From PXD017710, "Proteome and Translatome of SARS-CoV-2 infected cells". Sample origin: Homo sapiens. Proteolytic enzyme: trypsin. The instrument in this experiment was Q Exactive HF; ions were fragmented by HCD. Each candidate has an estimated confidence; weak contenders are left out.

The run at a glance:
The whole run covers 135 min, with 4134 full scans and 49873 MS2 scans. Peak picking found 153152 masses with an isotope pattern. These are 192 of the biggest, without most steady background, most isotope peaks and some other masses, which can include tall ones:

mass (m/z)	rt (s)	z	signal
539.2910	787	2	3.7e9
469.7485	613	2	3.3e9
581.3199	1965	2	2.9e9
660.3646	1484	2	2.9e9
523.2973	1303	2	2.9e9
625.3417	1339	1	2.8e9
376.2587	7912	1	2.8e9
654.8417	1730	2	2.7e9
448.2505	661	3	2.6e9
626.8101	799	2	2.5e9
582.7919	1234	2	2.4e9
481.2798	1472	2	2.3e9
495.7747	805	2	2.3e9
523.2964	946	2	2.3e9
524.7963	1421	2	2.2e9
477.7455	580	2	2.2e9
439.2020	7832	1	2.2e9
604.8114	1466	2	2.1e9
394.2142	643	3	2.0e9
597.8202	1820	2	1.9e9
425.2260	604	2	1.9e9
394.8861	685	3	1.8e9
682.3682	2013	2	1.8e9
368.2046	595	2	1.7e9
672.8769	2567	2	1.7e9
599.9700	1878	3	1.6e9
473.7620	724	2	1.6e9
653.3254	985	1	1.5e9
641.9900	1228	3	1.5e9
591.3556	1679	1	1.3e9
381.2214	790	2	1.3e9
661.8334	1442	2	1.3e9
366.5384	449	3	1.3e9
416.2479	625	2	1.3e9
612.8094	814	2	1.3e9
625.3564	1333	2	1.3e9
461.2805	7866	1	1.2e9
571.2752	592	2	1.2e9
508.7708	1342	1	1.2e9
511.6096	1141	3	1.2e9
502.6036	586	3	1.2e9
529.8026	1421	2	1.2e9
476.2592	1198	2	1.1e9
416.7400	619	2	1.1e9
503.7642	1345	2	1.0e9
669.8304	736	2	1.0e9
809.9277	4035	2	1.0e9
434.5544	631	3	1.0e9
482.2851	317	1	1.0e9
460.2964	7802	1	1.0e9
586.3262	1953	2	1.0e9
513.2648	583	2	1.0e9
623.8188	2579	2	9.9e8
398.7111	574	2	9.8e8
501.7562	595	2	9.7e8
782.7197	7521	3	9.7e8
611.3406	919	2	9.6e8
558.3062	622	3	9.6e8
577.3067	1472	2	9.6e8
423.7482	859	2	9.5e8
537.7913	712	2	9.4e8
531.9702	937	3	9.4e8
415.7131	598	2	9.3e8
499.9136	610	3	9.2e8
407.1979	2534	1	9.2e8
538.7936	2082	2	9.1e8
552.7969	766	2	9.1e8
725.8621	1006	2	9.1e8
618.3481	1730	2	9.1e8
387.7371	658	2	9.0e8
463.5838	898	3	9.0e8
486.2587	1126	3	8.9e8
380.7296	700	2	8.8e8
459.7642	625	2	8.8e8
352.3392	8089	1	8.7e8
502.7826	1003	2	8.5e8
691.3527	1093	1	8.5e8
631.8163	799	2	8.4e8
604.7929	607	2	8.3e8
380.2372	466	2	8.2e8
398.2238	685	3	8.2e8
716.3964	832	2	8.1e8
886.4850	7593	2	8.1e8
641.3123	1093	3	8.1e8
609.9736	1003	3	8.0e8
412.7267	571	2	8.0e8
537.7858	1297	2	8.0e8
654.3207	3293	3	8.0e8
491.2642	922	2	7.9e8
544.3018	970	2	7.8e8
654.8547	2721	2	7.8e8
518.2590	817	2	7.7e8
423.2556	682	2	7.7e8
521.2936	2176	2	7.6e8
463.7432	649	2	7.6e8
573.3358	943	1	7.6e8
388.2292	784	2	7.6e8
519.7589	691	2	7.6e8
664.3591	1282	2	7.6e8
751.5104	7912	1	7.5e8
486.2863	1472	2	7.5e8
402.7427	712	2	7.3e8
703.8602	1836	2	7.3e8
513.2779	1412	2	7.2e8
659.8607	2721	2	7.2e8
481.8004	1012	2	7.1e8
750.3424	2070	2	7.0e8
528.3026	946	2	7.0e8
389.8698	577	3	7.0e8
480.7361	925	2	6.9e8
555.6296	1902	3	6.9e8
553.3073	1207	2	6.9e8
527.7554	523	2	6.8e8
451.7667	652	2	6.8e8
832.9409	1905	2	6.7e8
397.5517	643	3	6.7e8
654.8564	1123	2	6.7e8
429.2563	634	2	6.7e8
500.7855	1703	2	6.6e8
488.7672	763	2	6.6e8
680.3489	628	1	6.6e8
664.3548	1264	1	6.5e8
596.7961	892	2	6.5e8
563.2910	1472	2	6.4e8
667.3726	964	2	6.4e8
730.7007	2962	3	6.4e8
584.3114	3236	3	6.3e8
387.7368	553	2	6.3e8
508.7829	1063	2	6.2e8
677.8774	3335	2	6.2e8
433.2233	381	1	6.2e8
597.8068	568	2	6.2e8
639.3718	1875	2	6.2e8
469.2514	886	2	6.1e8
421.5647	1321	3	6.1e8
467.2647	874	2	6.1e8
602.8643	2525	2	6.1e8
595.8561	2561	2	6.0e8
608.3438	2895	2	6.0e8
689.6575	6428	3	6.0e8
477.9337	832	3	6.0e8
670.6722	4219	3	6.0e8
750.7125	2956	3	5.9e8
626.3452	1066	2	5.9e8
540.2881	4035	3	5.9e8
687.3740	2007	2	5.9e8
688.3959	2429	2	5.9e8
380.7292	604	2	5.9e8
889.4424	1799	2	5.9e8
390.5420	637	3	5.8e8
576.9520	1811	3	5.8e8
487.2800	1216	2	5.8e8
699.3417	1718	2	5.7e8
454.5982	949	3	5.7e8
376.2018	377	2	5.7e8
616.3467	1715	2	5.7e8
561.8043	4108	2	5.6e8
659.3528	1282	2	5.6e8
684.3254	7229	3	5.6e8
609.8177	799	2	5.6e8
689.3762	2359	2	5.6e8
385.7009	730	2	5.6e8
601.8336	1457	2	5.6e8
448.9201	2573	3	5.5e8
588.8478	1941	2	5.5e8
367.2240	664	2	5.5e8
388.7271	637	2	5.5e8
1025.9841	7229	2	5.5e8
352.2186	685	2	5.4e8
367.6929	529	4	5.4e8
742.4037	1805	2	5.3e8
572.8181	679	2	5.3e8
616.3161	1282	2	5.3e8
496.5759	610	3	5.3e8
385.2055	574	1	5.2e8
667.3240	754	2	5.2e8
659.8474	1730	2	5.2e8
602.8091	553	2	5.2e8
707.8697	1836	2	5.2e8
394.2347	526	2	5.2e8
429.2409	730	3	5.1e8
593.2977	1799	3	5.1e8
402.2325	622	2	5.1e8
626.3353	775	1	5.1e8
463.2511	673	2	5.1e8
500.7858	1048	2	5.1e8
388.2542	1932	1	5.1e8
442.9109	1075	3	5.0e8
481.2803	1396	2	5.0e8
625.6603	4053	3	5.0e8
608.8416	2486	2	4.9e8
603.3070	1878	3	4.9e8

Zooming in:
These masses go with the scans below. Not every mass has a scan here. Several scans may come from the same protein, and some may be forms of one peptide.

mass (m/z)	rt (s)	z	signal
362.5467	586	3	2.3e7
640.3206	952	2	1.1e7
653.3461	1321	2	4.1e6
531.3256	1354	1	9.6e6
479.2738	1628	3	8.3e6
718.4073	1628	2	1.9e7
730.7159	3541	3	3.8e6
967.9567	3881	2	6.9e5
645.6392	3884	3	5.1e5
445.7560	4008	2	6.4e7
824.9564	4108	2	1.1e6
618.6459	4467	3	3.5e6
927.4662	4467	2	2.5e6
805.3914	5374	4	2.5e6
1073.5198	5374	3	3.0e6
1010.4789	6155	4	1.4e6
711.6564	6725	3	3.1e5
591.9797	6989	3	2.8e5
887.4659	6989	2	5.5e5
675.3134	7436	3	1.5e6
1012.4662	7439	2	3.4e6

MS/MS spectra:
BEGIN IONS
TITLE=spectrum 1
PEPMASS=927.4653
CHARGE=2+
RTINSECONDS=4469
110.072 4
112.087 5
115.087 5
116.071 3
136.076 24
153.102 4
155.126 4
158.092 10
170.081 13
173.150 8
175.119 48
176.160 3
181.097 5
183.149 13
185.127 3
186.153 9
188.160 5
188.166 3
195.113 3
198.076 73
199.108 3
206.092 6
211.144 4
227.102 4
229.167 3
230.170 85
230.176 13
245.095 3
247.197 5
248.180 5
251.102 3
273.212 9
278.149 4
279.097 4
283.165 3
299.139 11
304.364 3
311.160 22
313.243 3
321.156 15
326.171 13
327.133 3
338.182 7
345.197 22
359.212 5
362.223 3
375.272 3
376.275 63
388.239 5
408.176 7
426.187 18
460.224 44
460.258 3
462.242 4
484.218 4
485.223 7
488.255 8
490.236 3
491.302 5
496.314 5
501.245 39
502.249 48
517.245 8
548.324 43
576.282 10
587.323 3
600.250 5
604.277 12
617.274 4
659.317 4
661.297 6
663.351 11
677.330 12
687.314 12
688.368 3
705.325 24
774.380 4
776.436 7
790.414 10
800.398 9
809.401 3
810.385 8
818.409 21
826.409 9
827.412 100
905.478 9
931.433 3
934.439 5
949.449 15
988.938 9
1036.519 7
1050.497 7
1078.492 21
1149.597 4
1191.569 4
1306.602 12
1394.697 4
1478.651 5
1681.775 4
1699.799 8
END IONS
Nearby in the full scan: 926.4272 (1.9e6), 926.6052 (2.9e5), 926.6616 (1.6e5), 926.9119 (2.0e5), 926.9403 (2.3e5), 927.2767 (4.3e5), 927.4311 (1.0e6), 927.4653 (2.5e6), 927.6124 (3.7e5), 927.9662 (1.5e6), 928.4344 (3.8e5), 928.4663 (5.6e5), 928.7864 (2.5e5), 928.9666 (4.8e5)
Likeliest peptide: (+229.16)-DDGSTLMEIDGDK(+229.16)
Estimated confidence: 0.99
Close rivals: none found
Ions assigned: 230.17 whole tag | 345.20 b1 | 376.28 y1 | 460.22 b2 | 491.30 y2 | 517.25 b3 | 548.32 y3 | 576.28 a4 | 604.28 b4 | 663.35 y4 | 677.33 a5 | 687.31 b5-H2O | 705.33 b5 | 776.44 y5 | 790.41 a6 | 800.40 b6-H2O | 818.41 b6 | 905.48 y6 | 931.43 b7-H2O | 949.45 b7 | 1036.52 y7 | 1050.50 a8 | 1078.49 b8 | 1149.60 y8 | 1191.57 b9 | 1306.60 b10 | 1394.70 y11 | 1478.65 b12

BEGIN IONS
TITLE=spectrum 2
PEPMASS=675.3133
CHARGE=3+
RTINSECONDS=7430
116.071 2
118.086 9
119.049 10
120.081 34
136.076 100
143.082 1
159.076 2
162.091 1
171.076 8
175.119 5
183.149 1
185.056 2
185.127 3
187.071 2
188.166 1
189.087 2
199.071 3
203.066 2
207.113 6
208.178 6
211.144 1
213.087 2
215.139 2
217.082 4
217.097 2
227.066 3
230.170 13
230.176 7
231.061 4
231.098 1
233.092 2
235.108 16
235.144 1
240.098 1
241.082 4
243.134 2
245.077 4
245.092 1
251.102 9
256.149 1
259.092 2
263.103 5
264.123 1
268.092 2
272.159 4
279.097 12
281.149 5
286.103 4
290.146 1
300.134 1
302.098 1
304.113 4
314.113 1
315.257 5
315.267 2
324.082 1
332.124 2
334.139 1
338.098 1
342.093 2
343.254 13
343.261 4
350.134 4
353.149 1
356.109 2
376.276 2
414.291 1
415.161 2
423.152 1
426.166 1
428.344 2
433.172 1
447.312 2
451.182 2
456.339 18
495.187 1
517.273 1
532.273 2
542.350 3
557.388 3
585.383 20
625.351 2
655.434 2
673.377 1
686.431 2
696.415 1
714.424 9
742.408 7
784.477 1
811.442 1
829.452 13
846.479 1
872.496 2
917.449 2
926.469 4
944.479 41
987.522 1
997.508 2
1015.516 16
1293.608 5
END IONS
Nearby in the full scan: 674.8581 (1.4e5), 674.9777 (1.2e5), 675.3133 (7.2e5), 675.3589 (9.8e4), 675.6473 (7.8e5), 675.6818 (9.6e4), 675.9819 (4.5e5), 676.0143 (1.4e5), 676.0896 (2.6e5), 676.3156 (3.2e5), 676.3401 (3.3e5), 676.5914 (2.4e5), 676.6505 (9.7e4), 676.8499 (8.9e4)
Likeliest peptide: (+229.16)-IIEEDDAYDFSTDYV
Estimated confidence: 0.99
Close rivals: none found
Ions assigned: 118.09 y1 | 120.08 imm F | 136.08 imm Y | 159.08 int DA-CO | 171.08 int ST-H2O | 187.07 int DA | 189.09 int ST | 199.07 int TD-H2O | 203.07 int DD-CO | 207.11 int AY-CO | 215.14 int IE-CO | 217.08 int TD | 227.07 int ED-H2O | 230.17 whole tag | 231.06 int DD | 231.10 int EE-CO | 235.11 int AY | 241.08 int EE-H2O | 243.13 int IE | 245.08 int ED | 251.10 int YD-CO | 259.09 int EE | 263.10 int DF | 279.10 int YD | 281.15 y2 | 286.10 int STD-H2O | 302.10 int DDA | 304.11 int STD | 315.26 a1 | 343.25 b1 | 350.13 int DAY | 426.17 int YDF | 428.34 a2 | 451.18 int DFST | 456.34 b2 | 557.39 a3 | 585.38 b3 | 686.43 a4 | 696.42 b4-H2O | 714.42 b4 | 811.44 b5-H2O | 829.45 b5 | 926.47 b6-H2O | 944.48 b6 | 987.52 a7 | 997.51 b7-H2O | 1015.52 b7 | 1293.61 b9
Likely co-fragmented peptide: (+229.16)-IAQLEEELEEEQGNTELINDR, 4+, precursor 676.09. Ions: 175.12 y1 | 290.15 y2 | 414.29 b2 | 517.27 y4 | 542.35 b3 | 655.43 b4 | 784.48 b5

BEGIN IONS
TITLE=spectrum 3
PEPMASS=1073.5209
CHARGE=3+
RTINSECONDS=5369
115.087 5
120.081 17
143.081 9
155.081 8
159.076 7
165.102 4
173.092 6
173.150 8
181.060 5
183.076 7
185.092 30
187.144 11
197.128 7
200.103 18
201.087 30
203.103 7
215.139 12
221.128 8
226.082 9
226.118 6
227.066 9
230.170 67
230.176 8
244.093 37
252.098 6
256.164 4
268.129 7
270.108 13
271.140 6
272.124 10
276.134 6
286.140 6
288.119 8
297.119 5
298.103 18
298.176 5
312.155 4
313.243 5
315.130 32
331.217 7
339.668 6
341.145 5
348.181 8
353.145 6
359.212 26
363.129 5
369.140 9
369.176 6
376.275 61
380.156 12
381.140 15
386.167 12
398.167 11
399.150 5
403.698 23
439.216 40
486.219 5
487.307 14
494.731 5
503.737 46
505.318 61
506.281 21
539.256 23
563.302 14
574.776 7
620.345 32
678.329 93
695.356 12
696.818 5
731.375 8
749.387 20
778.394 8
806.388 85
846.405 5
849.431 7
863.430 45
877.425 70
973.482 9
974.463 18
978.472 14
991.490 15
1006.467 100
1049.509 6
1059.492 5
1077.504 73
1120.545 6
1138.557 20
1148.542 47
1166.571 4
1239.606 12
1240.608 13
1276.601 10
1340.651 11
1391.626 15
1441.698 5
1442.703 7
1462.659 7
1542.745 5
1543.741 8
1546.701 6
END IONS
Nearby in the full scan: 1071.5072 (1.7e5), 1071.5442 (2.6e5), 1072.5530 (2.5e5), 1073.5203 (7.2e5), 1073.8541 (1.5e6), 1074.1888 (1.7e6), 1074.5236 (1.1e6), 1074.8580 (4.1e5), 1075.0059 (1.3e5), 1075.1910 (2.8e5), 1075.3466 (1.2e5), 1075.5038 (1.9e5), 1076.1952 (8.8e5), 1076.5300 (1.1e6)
Likeliest peptide: (+229.16)-EFGDQAEAAQDATLTTTTFQNEDEK(+229.16)
Estimated confidence: 0.99
Close rivals: none found
Ions assigned: 115.09 int AA-CO | 120.08 imm F | 143.08 int AA | 155.08 int AT-H2O | 173.09 int AT | 183.08 int AE-H2O | 185.09 int TT-H2O | 187.14 int TL-CO | 197.13 int TL-H2O | 200.10 int QA | 201.09 int AE | 203.10 int TT | 215.14 int TL | 230.17 whole tag | 244.09 int DQ | 270.11 int DAT-H2O | 271.14 int AAQ | 272.12 int AEA | 276.13 int FQ | 288.12 int DAT | 315.13 int DQA | 331.22 a1 | 359.21 b1 | 376.28 y1 | 386.17 int AAQD | 487.31 y2-H2O | 505.32 y2 | 506.28 b2 | 563.30 b3 | 620.35 y3 | 678.33 b4 | 731.38 y4-H2O | 749.39 y4 | 778.39 a5 | 806.39 b5 | 846.41 y5-NH3 | 849.43 a6 | 863.43 y5 | 877.43 b6 | 973.48 y6-H2O | 974.46 y6-NH3 | 978.47 a7 | 991.49 y6 | 1006.47 b7 | 1049.51 a8 | 1059.49 b8-H2O | 1077.50 b8 | 1120.55 y7-H2O | 1138.56 y7 | 1148.54 b9 | 1239.61 y8 | 1240.61 y8 isotope | 1276.60 b10 | 1340.65 y9 | 1391.63 b11 | 1441.70 y10 | 1442.70 y10 isotope | 1462.66 b12 | 1542.75 y11 | 1543.74 y11 isotope

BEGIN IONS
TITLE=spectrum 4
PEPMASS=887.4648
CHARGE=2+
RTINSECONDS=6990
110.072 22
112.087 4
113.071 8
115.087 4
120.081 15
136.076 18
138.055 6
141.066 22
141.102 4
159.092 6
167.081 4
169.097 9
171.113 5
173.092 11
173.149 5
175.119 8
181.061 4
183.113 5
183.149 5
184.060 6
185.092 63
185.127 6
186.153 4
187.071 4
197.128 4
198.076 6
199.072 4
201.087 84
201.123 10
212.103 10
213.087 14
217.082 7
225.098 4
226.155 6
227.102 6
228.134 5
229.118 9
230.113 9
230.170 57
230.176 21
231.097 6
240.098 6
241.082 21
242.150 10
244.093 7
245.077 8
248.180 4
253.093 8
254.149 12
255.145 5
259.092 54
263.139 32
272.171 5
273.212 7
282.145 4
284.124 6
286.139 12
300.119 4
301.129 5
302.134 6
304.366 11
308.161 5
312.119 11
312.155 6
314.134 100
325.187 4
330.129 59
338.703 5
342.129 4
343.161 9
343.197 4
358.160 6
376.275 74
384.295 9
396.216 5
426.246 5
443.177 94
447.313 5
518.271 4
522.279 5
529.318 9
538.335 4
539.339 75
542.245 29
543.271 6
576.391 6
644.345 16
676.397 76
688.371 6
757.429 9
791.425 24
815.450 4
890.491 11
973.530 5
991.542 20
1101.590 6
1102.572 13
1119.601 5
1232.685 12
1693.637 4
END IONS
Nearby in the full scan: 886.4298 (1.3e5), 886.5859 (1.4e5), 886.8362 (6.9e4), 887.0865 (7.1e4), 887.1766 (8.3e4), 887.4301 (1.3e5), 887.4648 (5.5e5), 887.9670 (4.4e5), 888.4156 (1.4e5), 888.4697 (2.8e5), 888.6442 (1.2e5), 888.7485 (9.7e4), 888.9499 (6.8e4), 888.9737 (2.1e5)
Likeliest peptide: (+42.01)-AAEEVLQTVDHYK(+229.16)
Estimated confidence: 0.99
Close rivals: none found
Ions assigned: 110.07 imm H | 136.08 imm Y | 167.08 b2-H2O | 173.09 int AE-CO | 183.11 int TV-H2O | 185.09 b2 | 201.09 int AE | 201.12 int TV | 212.10 int QT-H2O | 225.10 int DH-CO | 229.12 int EV | 230.11 int QT | 230.17 whole tag | 231.10 int EE-CO | 241.08 int EE-H2O | 242.15 int LQ | 253.09 int DH | 259.09 int EE | 286.14 a3 | 301.13 int HY | 312.12 int AEE-H2O | 314.13 b3 | 325.19 int LQT-H2O | 330.13 int AEE | 343.20 int LQT | 358.16 int EEV | 376.28 y1 | 443.18 b4 | 539.34 y2 | 542.25 b5 | 676.40 y3 | 791.43 y4 | 890.49 y5 | 973.53 y6-H2O | 991.54 y6 | 1101.59 y7-H2O | 1102.57 y7-NH3 | 1119.60 y7 | 1232.69 y8

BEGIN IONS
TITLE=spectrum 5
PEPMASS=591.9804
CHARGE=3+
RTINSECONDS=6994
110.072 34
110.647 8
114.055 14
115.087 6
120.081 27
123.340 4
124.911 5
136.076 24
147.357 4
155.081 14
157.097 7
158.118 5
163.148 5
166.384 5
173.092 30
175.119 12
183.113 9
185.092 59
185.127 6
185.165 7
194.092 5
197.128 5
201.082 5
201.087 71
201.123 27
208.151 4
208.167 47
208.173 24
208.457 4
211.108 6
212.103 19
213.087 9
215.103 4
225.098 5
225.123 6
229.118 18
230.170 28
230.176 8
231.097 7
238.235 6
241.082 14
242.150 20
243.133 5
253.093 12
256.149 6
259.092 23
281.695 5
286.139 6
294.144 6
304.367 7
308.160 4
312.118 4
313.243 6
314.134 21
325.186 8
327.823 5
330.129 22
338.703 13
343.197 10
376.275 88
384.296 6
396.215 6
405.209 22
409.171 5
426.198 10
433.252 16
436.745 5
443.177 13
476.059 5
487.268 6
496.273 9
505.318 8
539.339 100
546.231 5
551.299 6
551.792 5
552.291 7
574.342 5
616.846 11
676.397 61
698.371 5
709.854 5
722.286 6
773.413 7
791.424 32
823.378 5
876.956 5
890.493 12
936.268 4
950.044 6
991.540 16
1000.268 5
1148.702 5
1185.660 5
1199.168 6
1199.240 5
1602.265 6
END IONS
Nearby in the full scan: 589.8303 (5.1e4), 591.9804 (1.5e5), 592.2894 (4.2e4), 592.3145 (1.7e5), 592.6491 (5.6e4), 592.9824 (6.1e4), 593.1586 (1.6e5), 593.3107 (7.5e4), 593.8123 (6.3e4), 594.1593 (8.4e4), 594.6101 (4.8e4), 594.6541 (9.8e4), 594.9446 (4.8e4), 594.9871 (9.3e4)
Same neutral mass as scan 4, at another charge and at about the same time. The peaks in common include that scan's b3, b4, y1, y2, y3, y4, y5 and y6.
Likeliest peptide: (+42.01)-AAEEVLQTVDHYK(+229.16)
Estimated confidence: 0.99
Close rivals: none found
Ions assigned: 110.07 imm H | 114.06 b1 | 136.08 imm Y | 157.10 a2 | 173.09 int AE-CO | 183.11 int TV-H2O | 185.09 b2 | 201.09 int AE | 201.12 int TV | 211.11 int EV-H2O | 215.10 int VD | 225.10 int DH-CO | 229.12 int EV | 230.17 whole tag | 231.10 int EE-CO | 241.08 int EE-H2O | 242.15 int LQ | 253.09 int DH | 259.09 int EE | 286.14 a3 | 312.12 int AEE-H2O | 314.13 b3 | 325.19 int LQT-H2O | 330.13 int AEE | 338.70 y3²⁺ | 343.20 int LQT | 376.28 y1 | 396.22 y4²⁺ | 436.75 y5-H2O²⁺ | 443.18 b4 | 487.27 y6-H2O²⁺ | 496.27 y6²⁺ | 539.34 y2 | 551.30 y7-H2O²⁺ | 551.79 y7-NH3²⁺ | 552.29 y7-NH3²⁺ isotope | 616.85 y8²⁺ | 676.40 y3 | 773.41 y4-H2O | 791.42 y4 | 890.49 y5 | 991.54 y6

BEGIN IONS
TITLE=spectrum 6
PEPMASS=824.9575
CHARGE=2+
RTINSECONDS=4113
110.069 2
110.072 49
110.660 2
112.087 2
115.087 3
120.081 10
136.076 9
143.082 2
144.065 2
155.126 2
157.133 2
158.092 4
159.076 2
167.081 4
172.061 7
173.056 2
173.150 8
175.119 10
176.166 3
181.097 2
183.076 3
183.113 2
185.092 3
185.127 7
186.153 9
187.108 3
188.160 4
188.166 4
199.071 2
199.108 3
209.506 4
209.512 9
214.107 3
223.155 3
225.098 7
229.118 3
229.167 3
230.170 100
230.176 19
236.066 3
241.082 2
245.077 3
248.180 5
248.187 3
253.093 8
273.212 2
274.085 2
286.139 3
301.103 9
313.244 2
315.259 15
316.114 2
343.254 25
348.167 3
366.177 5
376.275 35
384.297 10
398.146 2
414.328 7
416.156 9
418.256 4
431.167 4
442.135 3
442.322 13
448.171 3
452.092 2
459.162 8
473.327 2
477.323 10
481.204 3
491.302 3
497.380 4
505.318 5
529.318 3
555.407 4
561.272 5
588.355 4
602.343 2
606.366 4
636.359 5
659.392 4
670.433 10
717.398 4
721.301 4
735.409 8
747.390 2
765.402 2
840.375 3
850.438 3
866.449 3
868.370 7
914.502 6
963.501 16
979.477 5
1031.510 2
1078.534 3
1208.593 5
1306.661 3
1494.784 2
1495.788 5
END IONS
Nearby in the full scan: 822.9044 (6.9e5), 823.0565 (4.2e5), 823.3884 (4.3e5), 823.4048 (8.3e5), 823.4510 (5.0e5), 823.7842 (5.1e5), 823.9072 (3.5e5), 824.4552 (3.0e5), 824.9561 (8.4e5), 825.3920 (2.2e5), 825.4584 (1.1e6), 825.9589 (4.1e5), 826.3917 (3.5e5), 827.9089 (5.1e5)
Likeliest peptide: (+229.16)-LVLDEDEETK(+229.16)
Estimated confidence: 0.99
Close rivals: none found
Ions assigned: 230.17 whole tag | 315.26 a1 | 343.25 b1 | 376.28 y1 | 414.33 a2 | 442.32 b2 | 477.32 y2 | 555.41 b3 | 588.36 y3-H2O | 606.37 y3 | 670.43 b4 | 717.40 y4-H2O | 735.41 y4 | 850.44 y5 | 914.50 b6 | 979.48 y6 | 1306.66 y9

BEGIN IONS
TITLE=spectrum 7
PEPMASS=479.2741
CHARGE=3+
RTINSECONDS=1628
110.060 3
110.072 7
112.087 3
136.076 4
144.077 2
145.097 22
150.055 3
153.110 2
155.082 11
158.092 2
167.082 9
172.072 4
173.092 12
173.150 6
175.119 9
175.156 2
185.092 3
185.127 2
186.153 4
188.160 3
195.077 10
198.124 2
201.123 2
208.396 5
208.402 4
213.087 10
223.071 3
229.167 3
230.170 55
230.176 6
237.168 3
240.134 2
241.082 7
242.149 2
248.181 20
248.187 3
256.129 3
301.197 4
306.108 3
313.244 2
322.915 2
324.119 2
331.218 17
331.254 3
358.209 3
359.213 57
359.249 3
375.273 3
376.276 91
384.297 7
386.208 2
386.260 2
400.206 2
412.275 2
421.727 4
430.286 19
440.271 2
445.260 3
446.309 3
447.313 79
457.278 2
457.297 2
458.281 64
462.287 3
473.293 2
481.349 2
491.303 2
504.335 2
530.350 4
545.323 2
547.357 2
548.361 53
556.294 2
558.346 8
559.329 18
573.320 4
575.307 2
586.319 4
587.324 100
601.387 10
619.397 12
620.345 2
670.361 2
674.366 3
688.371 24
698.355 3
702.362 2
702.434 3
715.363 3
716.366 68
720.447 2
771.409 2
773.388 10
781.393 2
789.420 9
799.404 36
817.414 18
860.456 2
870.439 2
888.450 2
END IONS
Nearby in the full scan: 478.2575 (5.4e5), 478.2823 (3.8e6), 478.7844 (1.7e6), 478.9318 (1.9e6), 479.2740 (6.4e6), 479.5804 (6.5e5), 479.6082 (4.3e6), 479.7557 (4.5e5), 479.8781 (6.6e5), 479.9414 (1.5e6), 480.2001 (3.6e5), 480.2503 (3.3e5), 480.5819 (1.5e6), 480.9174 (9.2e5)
Likeliest peptide: (+229.16)-EVEETATAK(+229.16)
Estimated confidence: 0.99
Close rivals: none found
Ions assigned: 145.10 int TA-CO | 155.08 int TA-H2O | 173.09 int TA | 230.17 whole tag | 301.20 y4-H2O²⁺ | 331.22 a1 | 359.21 b1 | 359.25 y1-NH3 | 376.28 y1 | 430.29 a2 | 440.27 b2-H2O | 447.31 y2 | 458.28 b2 | 530.35 y3-H2O | 548.36 y3 | 559.33 a3 | 587.32 b3 | 601.39 y4-H2O | 619.40 y4 | 688.37 a4 | 698.36 b4-H2O | 702.43 y5-H2O | 716.37 b4 | 720.45 y5 | 789.42 a5 | 799.40 b5-H2O | 817.41 b5 | 860.46 a6 | 870.44 b6-H2O | 888.45 b6

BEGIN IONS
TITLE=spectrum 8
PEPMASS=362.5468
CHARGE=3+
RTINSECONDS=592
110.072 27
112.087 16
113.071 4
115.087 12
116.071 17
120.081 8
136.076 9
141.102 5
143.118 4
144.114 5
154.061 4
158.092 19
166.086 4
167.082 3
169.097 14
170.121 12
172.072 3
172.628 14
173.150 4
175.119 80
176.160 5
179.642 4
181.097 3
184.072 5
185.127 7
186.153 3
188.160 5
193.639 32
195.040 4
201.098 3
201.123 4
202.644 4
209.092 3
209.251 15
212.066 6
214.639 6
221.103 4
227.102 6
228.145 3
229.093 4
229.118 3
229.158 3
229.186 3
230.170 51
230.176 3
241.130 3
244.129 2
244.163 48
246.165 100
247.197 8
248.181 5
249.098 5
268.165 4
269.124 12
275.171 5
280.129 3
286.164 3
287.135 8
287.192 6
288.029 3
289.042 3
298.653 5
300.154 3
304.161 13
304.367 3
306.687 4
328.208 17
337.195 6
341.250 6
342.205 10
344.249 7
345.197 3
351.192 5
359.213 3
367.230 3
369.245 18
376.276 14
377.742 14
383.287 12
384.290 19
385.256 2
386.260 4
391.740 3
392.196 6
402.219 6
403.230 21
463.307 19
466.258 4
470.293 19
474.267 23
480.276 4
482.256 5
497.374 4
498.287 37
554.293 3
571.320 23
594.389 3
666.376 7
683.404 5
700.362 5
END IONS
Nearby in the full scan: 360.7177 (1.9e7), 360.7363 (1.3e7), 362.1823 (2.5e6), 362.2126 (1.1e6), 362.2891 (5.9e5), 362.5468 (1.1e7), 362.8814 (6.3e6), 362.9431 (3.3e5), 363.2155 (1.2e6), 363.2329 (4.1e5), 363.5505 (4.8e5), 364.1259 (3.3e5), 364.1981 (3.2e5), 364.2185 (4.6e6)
Likeliest peptide: (+229.16)-REPAVER
Estimated confidence: 0.99
Close rivals: none found
Ions assigned: 112.09 imm R-NH3 | 158.09 y1-NH3 | 175.12 y1 | 193.64 b1²⁺ | 230.17 whole tag | 268.17 int PAV | 286.16 y5²⁺ | 287.14 y2-NH3 | 300.15 int AVE | 304.16 y2 | 306.69 b3²⁺ | 342.21 b4²⁺ | 391.74 b5²⁺ | 403.23 y3 | 474.27 y4 | 498.29 b2-NH3 | 554.29 y5-NH3 | 571.32 y5 | 666.38 b4-NH3 | 683.40 b4 | 700.36 y6

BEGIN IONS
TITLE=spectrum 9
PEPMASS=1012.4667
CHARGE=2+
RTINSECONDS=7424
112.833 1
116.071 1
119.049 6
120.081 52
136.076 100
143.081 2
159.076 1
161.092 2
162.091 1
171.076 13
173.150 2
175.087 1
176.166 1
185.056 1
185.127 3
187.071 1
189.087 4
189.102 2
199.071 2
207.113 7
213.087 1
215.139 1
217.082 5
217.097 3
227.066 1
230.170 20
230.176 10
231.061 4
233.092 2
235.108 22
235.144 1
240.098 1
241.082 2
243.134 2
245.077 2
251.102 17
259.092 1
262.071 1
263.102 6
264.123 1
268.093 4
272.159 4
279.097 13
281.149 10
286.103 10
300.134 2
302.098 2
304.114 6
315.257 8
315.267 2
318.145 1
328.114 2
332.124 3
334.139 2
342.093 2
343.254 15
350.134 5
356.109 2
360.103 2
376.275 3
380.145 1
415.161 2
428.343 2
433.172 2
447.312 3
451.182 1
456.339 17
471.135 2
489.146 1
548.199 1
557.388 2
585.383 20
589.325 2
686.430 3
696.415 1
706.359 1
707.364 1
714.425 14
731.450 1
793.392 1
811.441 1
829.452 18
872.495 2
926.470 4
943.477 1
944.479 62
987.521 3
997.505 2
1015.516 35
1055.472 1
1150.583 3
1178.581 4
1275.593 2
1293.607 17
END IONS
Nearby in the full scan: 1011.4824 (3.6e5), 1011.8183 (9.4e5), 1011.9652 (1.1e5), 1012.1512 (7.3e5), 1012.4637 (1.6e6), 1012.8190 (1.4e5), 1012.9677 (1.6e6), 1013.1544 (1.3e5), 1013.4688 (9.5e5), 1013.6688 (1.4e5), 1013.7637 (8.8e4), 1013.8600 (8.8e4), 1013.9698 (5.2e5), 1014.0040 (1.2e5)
Same neutral mass as scan 2, at another charge and at about the same time. Shared peaks include scan 2's b2, b3, b4, b5, b6, b7, b9 and y2.
Likeliest peptide: (+229.16)-IIEEDDAYDFSTDYV
Estimated confidence: 0.99
Close rivals: none found
Ions assigned: 120.08 imm F | 136.08 imm Y | 159.08 int DA-CO | 161.09 int ST-CO | 171.08 int ST-H2O | 187.07 int DA | 189.09 int ST | 199.07 int TD-H2O | 207.11 int AY-CO | 215.14 int IE-CO | 217.08 int TD | 227.07 int ED-H2O | 230.17 whole tag | 231.06 int DD | 235.11 int AY | 241.08 int EE-H2O | 243.13 int IE | 245.08 int ED | 251.10 int YD-CO | 259.09 int EE | 263.10 int DF | 279.10 int YD | 281.15 y2 | 286.10 int STD-H2O | 302.10 int DDA | 304.11 int STD | 315.26 a1 | 342.09 int EDD-H2O | 343.25 b1 | 350.13 int DAY | 360.10 int EDD | 380.15 int TDY | 428.34 a2 | 451.18 int DFST | 456.34 b2 | 489.15 int EEDD | 557.39 a3 | 585.38 b3 | 686.43 a4 | 696.42 b4-H2O | 714.43 b4 | 811.44 b5-H2O | 829.45 b5 | 926.47 b6-H2O | 944.48 b6 | 987.52 a7 | 997.51 b7-H2O | 1015.52 b7 | 1150.58 a8 | 1178.58 b8 | 1275.59 b9-H2O | 1293.61 b9

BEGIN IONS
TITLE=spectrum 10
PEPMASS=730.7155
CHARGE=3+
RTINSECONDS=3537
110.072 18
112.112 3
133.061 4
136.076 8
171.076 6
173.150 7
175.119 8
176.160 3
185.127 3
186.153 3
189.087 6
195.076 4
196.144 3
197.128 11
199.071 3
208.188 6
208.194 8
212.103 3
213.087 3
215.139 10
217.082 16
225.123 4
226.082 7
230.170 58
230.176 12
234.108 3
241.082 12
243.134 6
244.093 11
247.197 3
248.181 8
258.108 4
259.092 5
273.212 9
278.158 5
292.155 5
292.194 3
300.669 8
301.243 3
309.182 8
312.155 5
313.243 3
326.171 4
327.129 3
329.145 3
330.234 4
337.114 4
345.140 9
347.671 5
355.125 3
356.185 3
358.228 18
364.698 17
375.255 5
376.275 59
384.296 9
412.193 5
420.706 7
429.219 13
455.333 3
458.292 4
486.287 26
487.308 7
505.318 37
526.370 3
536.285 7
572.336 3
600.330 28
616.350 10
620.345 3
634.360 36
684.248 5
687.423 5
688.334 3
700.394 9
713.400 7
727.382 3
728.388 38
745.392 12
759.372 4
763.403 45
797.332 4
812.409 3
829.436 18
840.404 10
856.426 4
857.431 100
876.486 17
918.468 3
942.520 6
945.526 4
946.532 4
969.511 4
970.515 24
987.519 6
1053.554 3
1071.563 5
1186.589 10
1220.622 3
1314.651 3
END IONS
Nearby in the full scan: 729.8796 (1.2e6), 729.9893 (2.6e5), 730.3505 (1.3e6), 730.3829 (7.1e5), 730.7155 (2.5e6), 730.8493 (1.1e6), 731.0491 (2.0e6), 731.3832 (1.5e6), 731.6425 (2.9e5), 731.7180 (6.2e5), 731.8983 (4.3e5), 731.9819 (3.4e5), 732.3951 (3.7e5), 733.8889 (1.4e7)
Likeliest peptide: (+229.16)-QQNQEITDQLEEEK(+229.16)
Estimated confidence: 0.99
Close rivals: none found
Ions assigned: 189.09 int TD-CO | 197.13 int IT-H2O | 199.07 int TD-H2O | 215.14 int IT | 217.08 int TD | 225.12 int EI-H2O | 230.17 whole tag | 241.08 int EE-H2O | 243.13 int EI | 244.09 int DQ | 258.11 int QE | 259.09 int EE | 327.13 int TDQ-H2O | 330.23 a1 | 345.14 int TDQ | 358.23 b1 | 376.28 y1 | 458.29 a2 | 486.29 b2 | 487.31 y2-H2O | 505.32 y2 | 572.34 a3 | 600.33 b3 | 616.35 y3-H2O | 634.36 y3 | 700.39 a4 | 728.39 b4 | 745.39 y4-H2O | 763.40 y4 | 829.44 a5 | 840.40 b5-NH3 | 857.43 b5 | 876.49 y5 | 942.52 a6 | 970.52 b6 | 987.52 y6-NH3 | 1053.55 b7-H2O | 1071.56 b7 | 1186.59 b8 | 1220.62 y8 | 1314.65 b9

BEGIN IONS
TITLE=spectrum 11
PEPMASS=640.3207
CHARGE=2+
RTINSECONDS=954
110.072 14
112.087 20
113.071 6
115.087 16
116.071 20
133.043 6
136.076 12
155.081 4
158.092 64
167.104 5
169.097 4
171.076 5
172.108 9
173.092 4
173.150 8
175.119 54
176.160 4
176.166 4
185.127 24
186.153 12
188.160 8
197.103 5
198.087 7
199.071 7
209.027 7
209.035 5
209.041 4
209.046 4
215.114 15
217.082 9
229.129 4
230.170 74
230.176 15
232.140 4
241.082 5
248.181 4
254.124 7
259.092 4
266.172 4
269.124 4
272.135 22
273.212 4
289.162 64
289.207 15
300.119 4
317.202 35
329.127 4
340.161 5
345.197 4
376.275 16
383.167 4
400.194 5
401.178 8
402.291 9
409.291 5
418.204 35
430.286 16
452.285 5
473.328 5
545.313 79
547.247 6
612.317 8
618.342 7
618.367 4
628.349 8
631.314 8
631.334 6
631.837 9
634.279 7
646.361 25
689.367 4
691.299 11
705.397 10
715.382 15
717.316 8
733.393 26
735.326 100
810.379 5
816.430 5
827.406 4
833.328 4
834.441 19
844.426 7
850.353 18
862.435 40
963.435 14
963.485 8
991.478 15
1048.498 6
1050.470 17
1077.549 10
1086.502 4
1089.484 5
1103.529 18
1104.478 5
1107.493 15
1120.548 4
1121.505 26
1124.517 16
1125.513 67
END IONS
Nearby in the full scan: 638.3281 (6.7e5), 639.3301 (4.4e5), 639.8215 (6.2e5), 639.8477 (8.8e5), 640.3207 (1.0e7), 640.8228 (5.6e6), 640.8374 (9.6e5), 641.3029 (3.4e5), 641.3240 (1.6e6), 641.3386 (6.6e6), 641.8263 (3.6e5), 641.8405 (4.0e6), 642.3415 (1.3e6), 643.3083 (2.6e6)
Likeliest peptide: (+229.16)-SLDTSEEGGR
Estimated confidence: 0.99
Close rivals: none found
Ions assigned: 112.09 imm R-NH3 | 158.09 y1-NH3 | 175.12 y1 | 199.07 int DT-H2O | 215.11 y2-NH3 | 217.08 int DT | 230.17 whole tag | 232.14 y2 | 241.08 int EE-H2O | 259.09 int EE | 272.14 y3-NH3 | 289.16 y3 | 289.21 a1 | 317.20 b1 | 400.19 y4-H2O | 401.18 y4-NH3 | 402.29 a2 | 418.20 y4 | 430.29 b2 | 545.31 b3 | 547.25 y5 | 618.37 a4 | 628.35 b4-H2O | 631.31 p-H2O²⁺ | 634.28 y6 | 646.36 b4 | 705.40 a5 | 715.38 b5-H2O | 717.32 y7-H2O | 733.39 b5 | 735.33 y7 | 833.33 y8-NH3 | 834.44 a6 | 844.43 b6-H2O | 850.35 y8 | 862.44 b6 | 963.44 y9 | 963.49 a7 | 991.48 b7 | 1048.50 b8

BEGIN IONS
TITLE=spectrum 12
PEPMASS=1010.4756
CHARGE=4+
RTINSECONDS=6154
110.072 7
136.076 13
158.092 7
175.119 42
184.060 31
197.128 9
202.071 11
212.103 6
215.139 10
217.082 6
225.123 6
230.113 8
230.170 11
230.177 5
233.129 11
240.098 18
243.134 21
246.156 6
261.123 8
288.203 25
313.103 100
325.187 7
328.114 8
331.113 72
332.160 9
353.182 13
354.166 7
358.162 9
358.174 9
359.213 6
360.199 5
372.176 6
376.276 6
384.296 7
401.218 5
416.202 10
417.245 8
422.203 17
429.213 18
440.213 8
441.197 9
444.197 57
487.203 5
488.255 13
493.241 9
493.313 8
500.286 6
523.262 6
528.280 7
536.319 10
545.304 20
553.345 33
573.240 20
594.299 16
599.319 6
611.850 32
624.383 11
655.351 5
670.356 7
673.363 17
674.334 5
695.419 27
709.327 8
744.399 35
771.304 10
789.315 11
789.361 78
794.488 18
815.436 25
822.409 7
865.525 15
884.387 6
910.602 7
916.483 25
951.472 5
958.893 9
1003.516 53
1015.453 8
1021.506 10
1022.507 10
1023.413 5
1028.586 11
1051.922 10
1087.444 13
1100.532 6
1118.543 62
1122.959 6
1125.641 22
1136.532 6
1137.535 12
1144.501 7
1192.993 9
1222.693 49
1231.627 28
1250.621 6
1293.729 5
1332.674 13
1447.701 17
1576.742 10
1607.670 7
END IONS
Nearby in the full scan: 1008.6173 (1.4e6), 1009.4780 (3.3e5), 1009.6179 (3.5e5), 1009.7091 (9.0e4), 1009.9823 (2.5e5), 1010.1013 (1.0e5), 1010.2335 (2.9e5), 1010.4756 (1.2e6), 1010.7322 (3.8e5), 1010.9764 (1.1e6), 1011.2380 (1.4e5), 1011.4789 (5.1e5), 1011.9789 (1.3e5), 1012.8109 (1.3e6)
Likeliest peptide: (+229.16)-EEWDPEEGEGGYHGDEGAAGTITQAPPYAVAAPPLAR as its M+1 isotope
Estimated confidence: 0.50
Close rivals: (+229.16)-EEWDPEEGEGGYHGDEGAAGTITQ(+0.98)APPYAVAAPPLAR (0.40)
A deamidated peptide is hard to tell from a heavier isotope of the unmodified one.
Ions assigned for the leading candidate: 110.07 imm H | 136.08 imm Y | 158.09 y1-NH3 | 175.12 y1 | 212.10 int AGT-H2O | 230.11 int AGT | 230.17 whole tag | 246.16 y2 | 332.16 int PYA | 358.17 int PPY | 359.21 b1 | 429.21 int APPY | 488.26 b2 | 528.28 int PPYAV | 536.32 y5-NH3 | 553.35 y5 | 599.32 int PPYAVA | 611.85 y12²⁺ | 624.38 y6 | 674.33 b3 | 695.42 y7 | 789.36 b4 | 794.49 y8 | 865.53 y9 | 958.89 b15²⁺ | 1015.45 b6 | 1023.41 b16²⁺ | 1028.59 y10 | 1051.92 b17²⁺ | 1087.44 b18²⁺ | 1122.96 b19²⁺ | 1125.64 y11 | 1144.50 b7 | 1192.99 b21-H2O²⁺ | 1222.69 y12 | 1293.73 y13 | 1447.70 y30²⁺ | 1576.74 y32²⁺ | 1607.67 b12

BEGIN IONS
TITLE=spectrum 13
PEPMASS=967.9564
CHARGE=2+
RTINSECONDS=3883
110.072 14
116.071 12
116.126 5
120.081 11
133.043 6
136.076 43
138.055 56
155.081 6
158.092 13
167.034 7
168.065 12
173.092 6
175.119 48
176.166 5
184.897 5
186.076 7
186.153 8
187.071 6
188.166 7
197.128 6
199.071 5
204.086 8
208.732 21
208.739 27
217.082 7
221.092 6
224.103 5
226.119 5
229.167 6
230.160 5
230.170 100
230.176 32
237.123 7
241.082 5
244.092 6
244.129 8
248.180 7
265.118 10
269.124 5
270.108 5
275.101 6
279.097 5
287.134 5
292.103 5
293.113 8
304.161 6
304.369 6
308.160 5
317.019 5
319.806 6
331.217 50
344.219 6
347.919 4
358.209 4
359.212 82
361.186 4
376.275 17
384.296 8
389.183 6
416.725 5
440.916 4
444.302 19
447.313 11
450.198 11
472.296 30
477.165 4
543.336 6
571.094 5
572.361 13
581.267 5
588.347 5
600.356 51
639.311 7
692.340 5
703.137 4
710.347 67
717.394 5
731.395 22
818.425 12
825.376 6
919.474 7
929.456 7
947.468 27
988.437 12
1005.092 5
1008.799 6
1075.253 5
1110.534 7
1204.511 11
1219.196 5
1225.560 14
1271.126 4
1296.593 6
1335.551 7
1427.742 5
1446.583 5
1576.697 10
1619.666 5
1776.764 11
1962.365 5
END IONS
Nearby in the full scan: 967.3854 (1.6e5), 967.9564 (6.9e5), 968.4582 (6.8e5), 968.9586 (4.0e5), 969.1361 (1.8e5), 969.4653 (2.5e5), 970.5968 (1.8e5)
Likeliest peptide: (+229.16)-EIQMSEYDAATYER
Estimated confidence: 0.99
Close rivals: none found
Ions assigned: 136.08 imm Y | 155.08 int AT-H2O | 158.09 y1-NH3 | 173.09 int AT | 175.12 y1 | 187.07 int DA | 199.07 int SE-H2O | 217.08 int SE | 226.12 int AAT-H2O | 230.17 whole tag | 237.12 int TY-CO | 244.13 int AAT | 265.12 int TY | 275.10 int EY-H2O | 279.10 int YD | 287.13 y2-NH3 | 293.11 int EY | 304.16 y2 | 331.22 a1 | 359.21 b1 | 444.30 a2 | 450.20 y3-NH3 | 472.30 b2 | 572.36 a3 | 600.36 b3 | 639.31 y5 | 692.34 y6-H2O | 710.35 y6 | 731.40 b4 | 818.43 b5 | 825.38 y7 | 919.47 a6 | 929.46 b6-H2O | 947.47 b6 | 988.44 y8 | 1110.53 b7 | 1204.51 y10 | 1225.56 b8 | 1296.59 b9 | 1335.55 y11 | 1446.58 y12-NH3 | 1576.70 y13

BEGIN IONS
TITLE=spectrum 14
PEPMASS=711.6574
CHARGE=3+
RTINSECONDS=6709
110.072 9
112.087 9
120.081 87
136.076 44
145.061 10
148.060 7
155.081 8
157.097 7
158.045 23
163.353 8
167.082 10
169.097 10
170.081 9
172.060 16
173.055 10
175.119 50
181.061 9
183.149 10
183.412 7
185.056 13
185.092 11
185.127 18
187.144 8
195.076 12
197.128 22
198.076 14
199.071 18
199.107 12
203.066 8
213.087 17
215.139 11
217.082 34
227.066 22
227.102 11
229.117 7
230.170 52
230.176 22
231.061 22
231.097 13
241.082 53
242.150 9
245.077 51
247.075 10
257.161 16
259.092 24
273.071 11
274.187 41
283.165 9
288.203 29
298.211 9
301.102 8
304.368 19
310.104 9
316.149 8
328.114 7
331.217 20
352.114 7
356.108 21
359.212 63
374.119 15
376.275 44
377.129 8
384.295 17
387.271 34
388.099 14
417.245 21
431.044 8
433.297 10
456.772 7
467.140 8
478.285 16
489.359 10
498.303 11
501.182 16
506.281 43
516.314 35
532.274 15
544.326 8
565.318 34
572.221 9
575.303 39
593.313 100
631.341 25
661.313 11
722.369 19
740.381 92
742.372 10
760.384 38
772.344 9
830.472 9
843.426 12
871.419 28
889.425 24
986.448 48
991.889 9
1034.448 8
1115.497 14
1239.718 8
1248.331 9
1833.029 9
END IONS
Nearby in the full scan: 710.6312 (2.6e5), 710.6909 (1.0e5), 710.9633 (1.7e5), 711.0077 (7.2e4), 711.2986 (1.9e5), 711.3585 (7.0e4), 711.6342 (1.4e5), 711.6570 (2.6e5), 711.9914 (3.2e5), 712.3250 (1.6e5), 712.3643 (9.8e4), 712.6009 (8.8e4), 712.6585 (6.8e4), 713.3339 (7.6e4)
Likeliest peptide: (+229.16)-EFSFMDEEEEDEIRV
Estimated confidence: 0.99
Close rivals: none found
Ions assigned: 112.09 imm R-NH3 | 120.08 imm F | 217.08 int DE-CO | 227.07 int DE-H2O | 230.17 whole tag | 231.10 int EE-CO | 241.08 int EE-H2O | 245.08 int DE | 247.08 int MD | 257.16 y2-NH3 | 259.09 int EE | 274.19 y2 | 331.22 a1 | 356.11 int DEE-H2O | 359.21 b1 | 374.12 int DEE | 387.27 y3 | 478.29 a2 | 498.30 y4-H2O | 506.28 b2 | 516.31 y4 | 565.32 a3 | 575.30 b3-H2O | 593.31 b3 | 631.34 y5 | 722.37 b4-H2O | 740.38 b4 | 742.37 y6-H2O | 760.38 y6 | 843.43 a5 | 871.42 b5 | 889.43 y7 | 986.45 b6 | 1115.50 b7

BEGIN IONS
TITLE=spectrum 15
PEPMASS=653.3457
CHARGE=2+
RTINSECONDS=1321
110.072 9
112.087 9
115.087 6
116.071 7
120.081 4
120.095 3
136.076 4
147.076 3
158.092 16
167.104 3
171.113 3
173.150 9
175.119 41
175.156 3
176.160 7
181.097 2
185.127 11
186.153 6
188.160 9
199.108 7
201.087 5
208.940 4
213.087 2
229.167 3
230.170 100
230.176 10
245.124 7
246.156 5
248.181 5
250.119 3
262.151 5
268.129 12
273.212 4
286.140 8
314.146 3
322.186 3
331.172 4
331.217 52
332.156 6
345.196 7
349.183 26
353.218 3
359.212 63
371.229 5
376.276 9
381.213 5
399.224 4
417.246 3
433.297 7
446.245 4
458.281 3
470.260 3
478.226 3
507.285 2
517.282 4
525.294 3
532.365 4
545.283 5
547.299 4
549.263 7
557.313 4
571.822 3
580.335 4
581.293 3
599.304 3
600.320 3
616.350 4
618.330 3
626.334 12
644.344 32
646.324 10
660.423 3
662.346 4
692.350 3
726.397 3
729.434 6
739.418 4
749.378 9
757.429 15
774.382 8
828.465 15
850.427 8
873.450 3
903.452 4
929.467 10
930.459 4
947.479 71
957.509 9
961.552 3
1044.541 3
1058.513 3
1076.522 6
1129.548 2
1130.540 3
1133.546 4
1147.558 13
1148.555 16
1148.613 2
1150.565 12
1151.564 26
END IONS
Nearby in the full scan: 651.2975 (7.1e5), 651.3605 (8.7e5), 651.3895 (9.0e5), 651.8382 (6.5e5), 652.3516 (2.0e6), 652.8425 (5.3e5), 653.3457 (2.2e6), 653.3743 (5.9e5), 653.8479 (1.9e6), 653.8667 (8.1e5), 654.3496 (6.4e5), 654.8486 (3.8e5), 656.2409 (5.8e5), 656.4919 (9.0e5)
Likeliest peptide: (+229.16)-EPTSIAESSR
Estimated confidence: 0.99
Close rivals: none found
Ions assigned: 112.09 imm R-NH3 | 158.09 y1-NH3 | 171.11 int PT-CO | 175.12 y1 | 181.10 int PT-H2O | 185.13 int IA | 199.11 int PT | 201.09 int AE | 230.17 whole tag | 245.12 y2-NH3 | 262.15 y2 | 268.13 int PTS-H2O | 286.14 int PTS | 331.17 y3-H2O | 331.22 a1 | 332.16 y3-NH3 | 349.18 y3 | 359.21 b1 | 399.22 int PTSI | 470.26 int PTSIA | 478.23 y4 | 549.26 y5 | 557.31 b3 | 599.30 int PTSIAE | 616.35 a4 | 626.33 b4-H2O | 644.34 b4 | 662.35 y6 | 729.43 a5 | 739.42 b5-H2O | 749.38 y7 | 757.43 b5 | 828.47 b6 | 850.43 y8 | 929.47 y9-H2O | 930.46 y9-NH3 | 947.48 y9 | 957.51 b7 | 1044.54 b8

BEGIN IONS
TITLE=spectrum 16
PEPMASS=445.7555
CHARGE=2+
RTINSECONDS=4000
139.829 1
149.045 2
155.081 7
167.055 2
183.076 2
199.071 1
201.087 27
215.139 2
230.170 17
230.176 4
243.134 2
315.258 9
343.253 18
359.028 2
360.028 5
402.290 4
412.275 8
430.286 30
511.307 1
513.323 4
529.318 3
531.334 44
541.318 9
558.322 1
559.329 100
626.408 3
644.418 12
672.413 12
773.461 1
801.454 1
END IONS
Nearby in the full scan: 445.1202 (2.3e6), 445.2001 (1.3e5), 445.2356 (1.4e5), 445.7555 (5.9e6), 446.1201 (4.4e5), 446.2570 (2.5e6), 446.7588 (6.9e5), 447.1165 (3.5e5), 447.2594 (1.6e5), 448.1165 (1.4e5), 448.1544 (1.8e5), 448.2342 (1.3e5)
Likeliest peptide: none found

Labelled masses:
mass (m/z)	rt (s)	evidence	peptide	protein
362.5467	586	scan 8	(+229.16)-REPAVER	NCAPG
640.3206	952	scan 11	(+229.16)-SLDTSEEGGR	NCAPG
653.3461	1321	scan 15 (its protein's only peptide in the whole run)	(+229.16)-EPTSIAESSR	ZDHHC5 (rests on one peptide)
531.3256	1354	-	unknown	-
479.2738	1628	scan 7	(+229.16)-EVEETATAK(+229.16)	NCAPG
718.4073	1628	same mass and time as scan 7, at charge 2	(+229.16)-EVEETATAK(+229.16)	NCAPG
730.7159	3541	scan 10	(+229.16)-QQNQEITDQLEEEK(+229.16)	GOLGA2
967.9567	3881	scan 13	(+229.16)-EIQMSEYDAATYER	VWA8
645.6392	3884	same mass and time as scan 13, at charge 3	(+229.16)-EIQMSEYDAATYER	VWA8
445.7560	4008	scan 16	unknown	-
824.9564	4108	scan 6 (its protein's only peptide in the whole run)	(+229.16)-LVLDEDEETK(+229.16)	ATRX (rests on one peptide)
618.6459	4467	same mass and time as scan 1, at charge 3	(+229.16)-DDGSTLMEIDGDK(+229.16)	ACTL6A
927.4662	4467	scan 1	(+229.16)-DDGSTLMEIDGDK(+229.16)	ACTL6A
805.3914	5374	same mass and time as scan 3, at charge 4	(+229.16)-EFGDQAEAAQDATLTTTTFQNEDEK(+229.16)	NCAPG
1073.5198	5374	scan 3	(+229.16)-EFGDQAEAAQDATLTTTTFQNEDEK(+229.16)	NCAPG
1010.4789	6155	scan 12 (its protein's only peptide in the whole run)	(+229.16)-EEWDPEEGEGGYHGDEGAAGTITQAPPYAVAAPPLAR as its M+1 isotope (uncertain)	CDC42EP4 (rests on one peptide)
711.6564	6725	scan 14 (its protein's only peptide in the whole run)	(+229.16)-EFSFMDEEEEDEIRV	CDC42EP4 (rests on one peptide)
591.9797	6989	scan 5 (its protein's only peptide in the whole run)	(+42.01)-AAEEVLQTVDHYK(+229.16)	BICD1 (rests on one peptide)
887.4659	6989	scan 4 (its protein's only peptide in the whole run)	(+42.01)-AAEEVLQTVDHYK(+229.16)	BICD1 (rests on one peptide)
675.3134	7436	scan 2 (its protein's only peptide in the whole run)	(+229.16)-IIEEDDAYDFSTDYV	GNL3 (rests on one peptide)
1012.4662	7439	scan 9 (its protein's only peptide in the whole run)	(+229.16)-IIEEDDAYDFSTDYV	GNL3 (rests on one peptide)

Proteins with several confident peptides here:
- Scans 3, 7, 8 and 11: 4 peptides of Condensin complex subunit 3 (NCAPG, Q9BPX3). These scans cover residues 61-67, 411-420, 682-690 and 900-924 of its 1015 residues.
- Scans 12 and 14: 2 peptides of Cdc42 effector protein 4 (CDC42EP4, Q9H3Q1). These scans cover residues 228-264 and 342-356 of its 356 residues.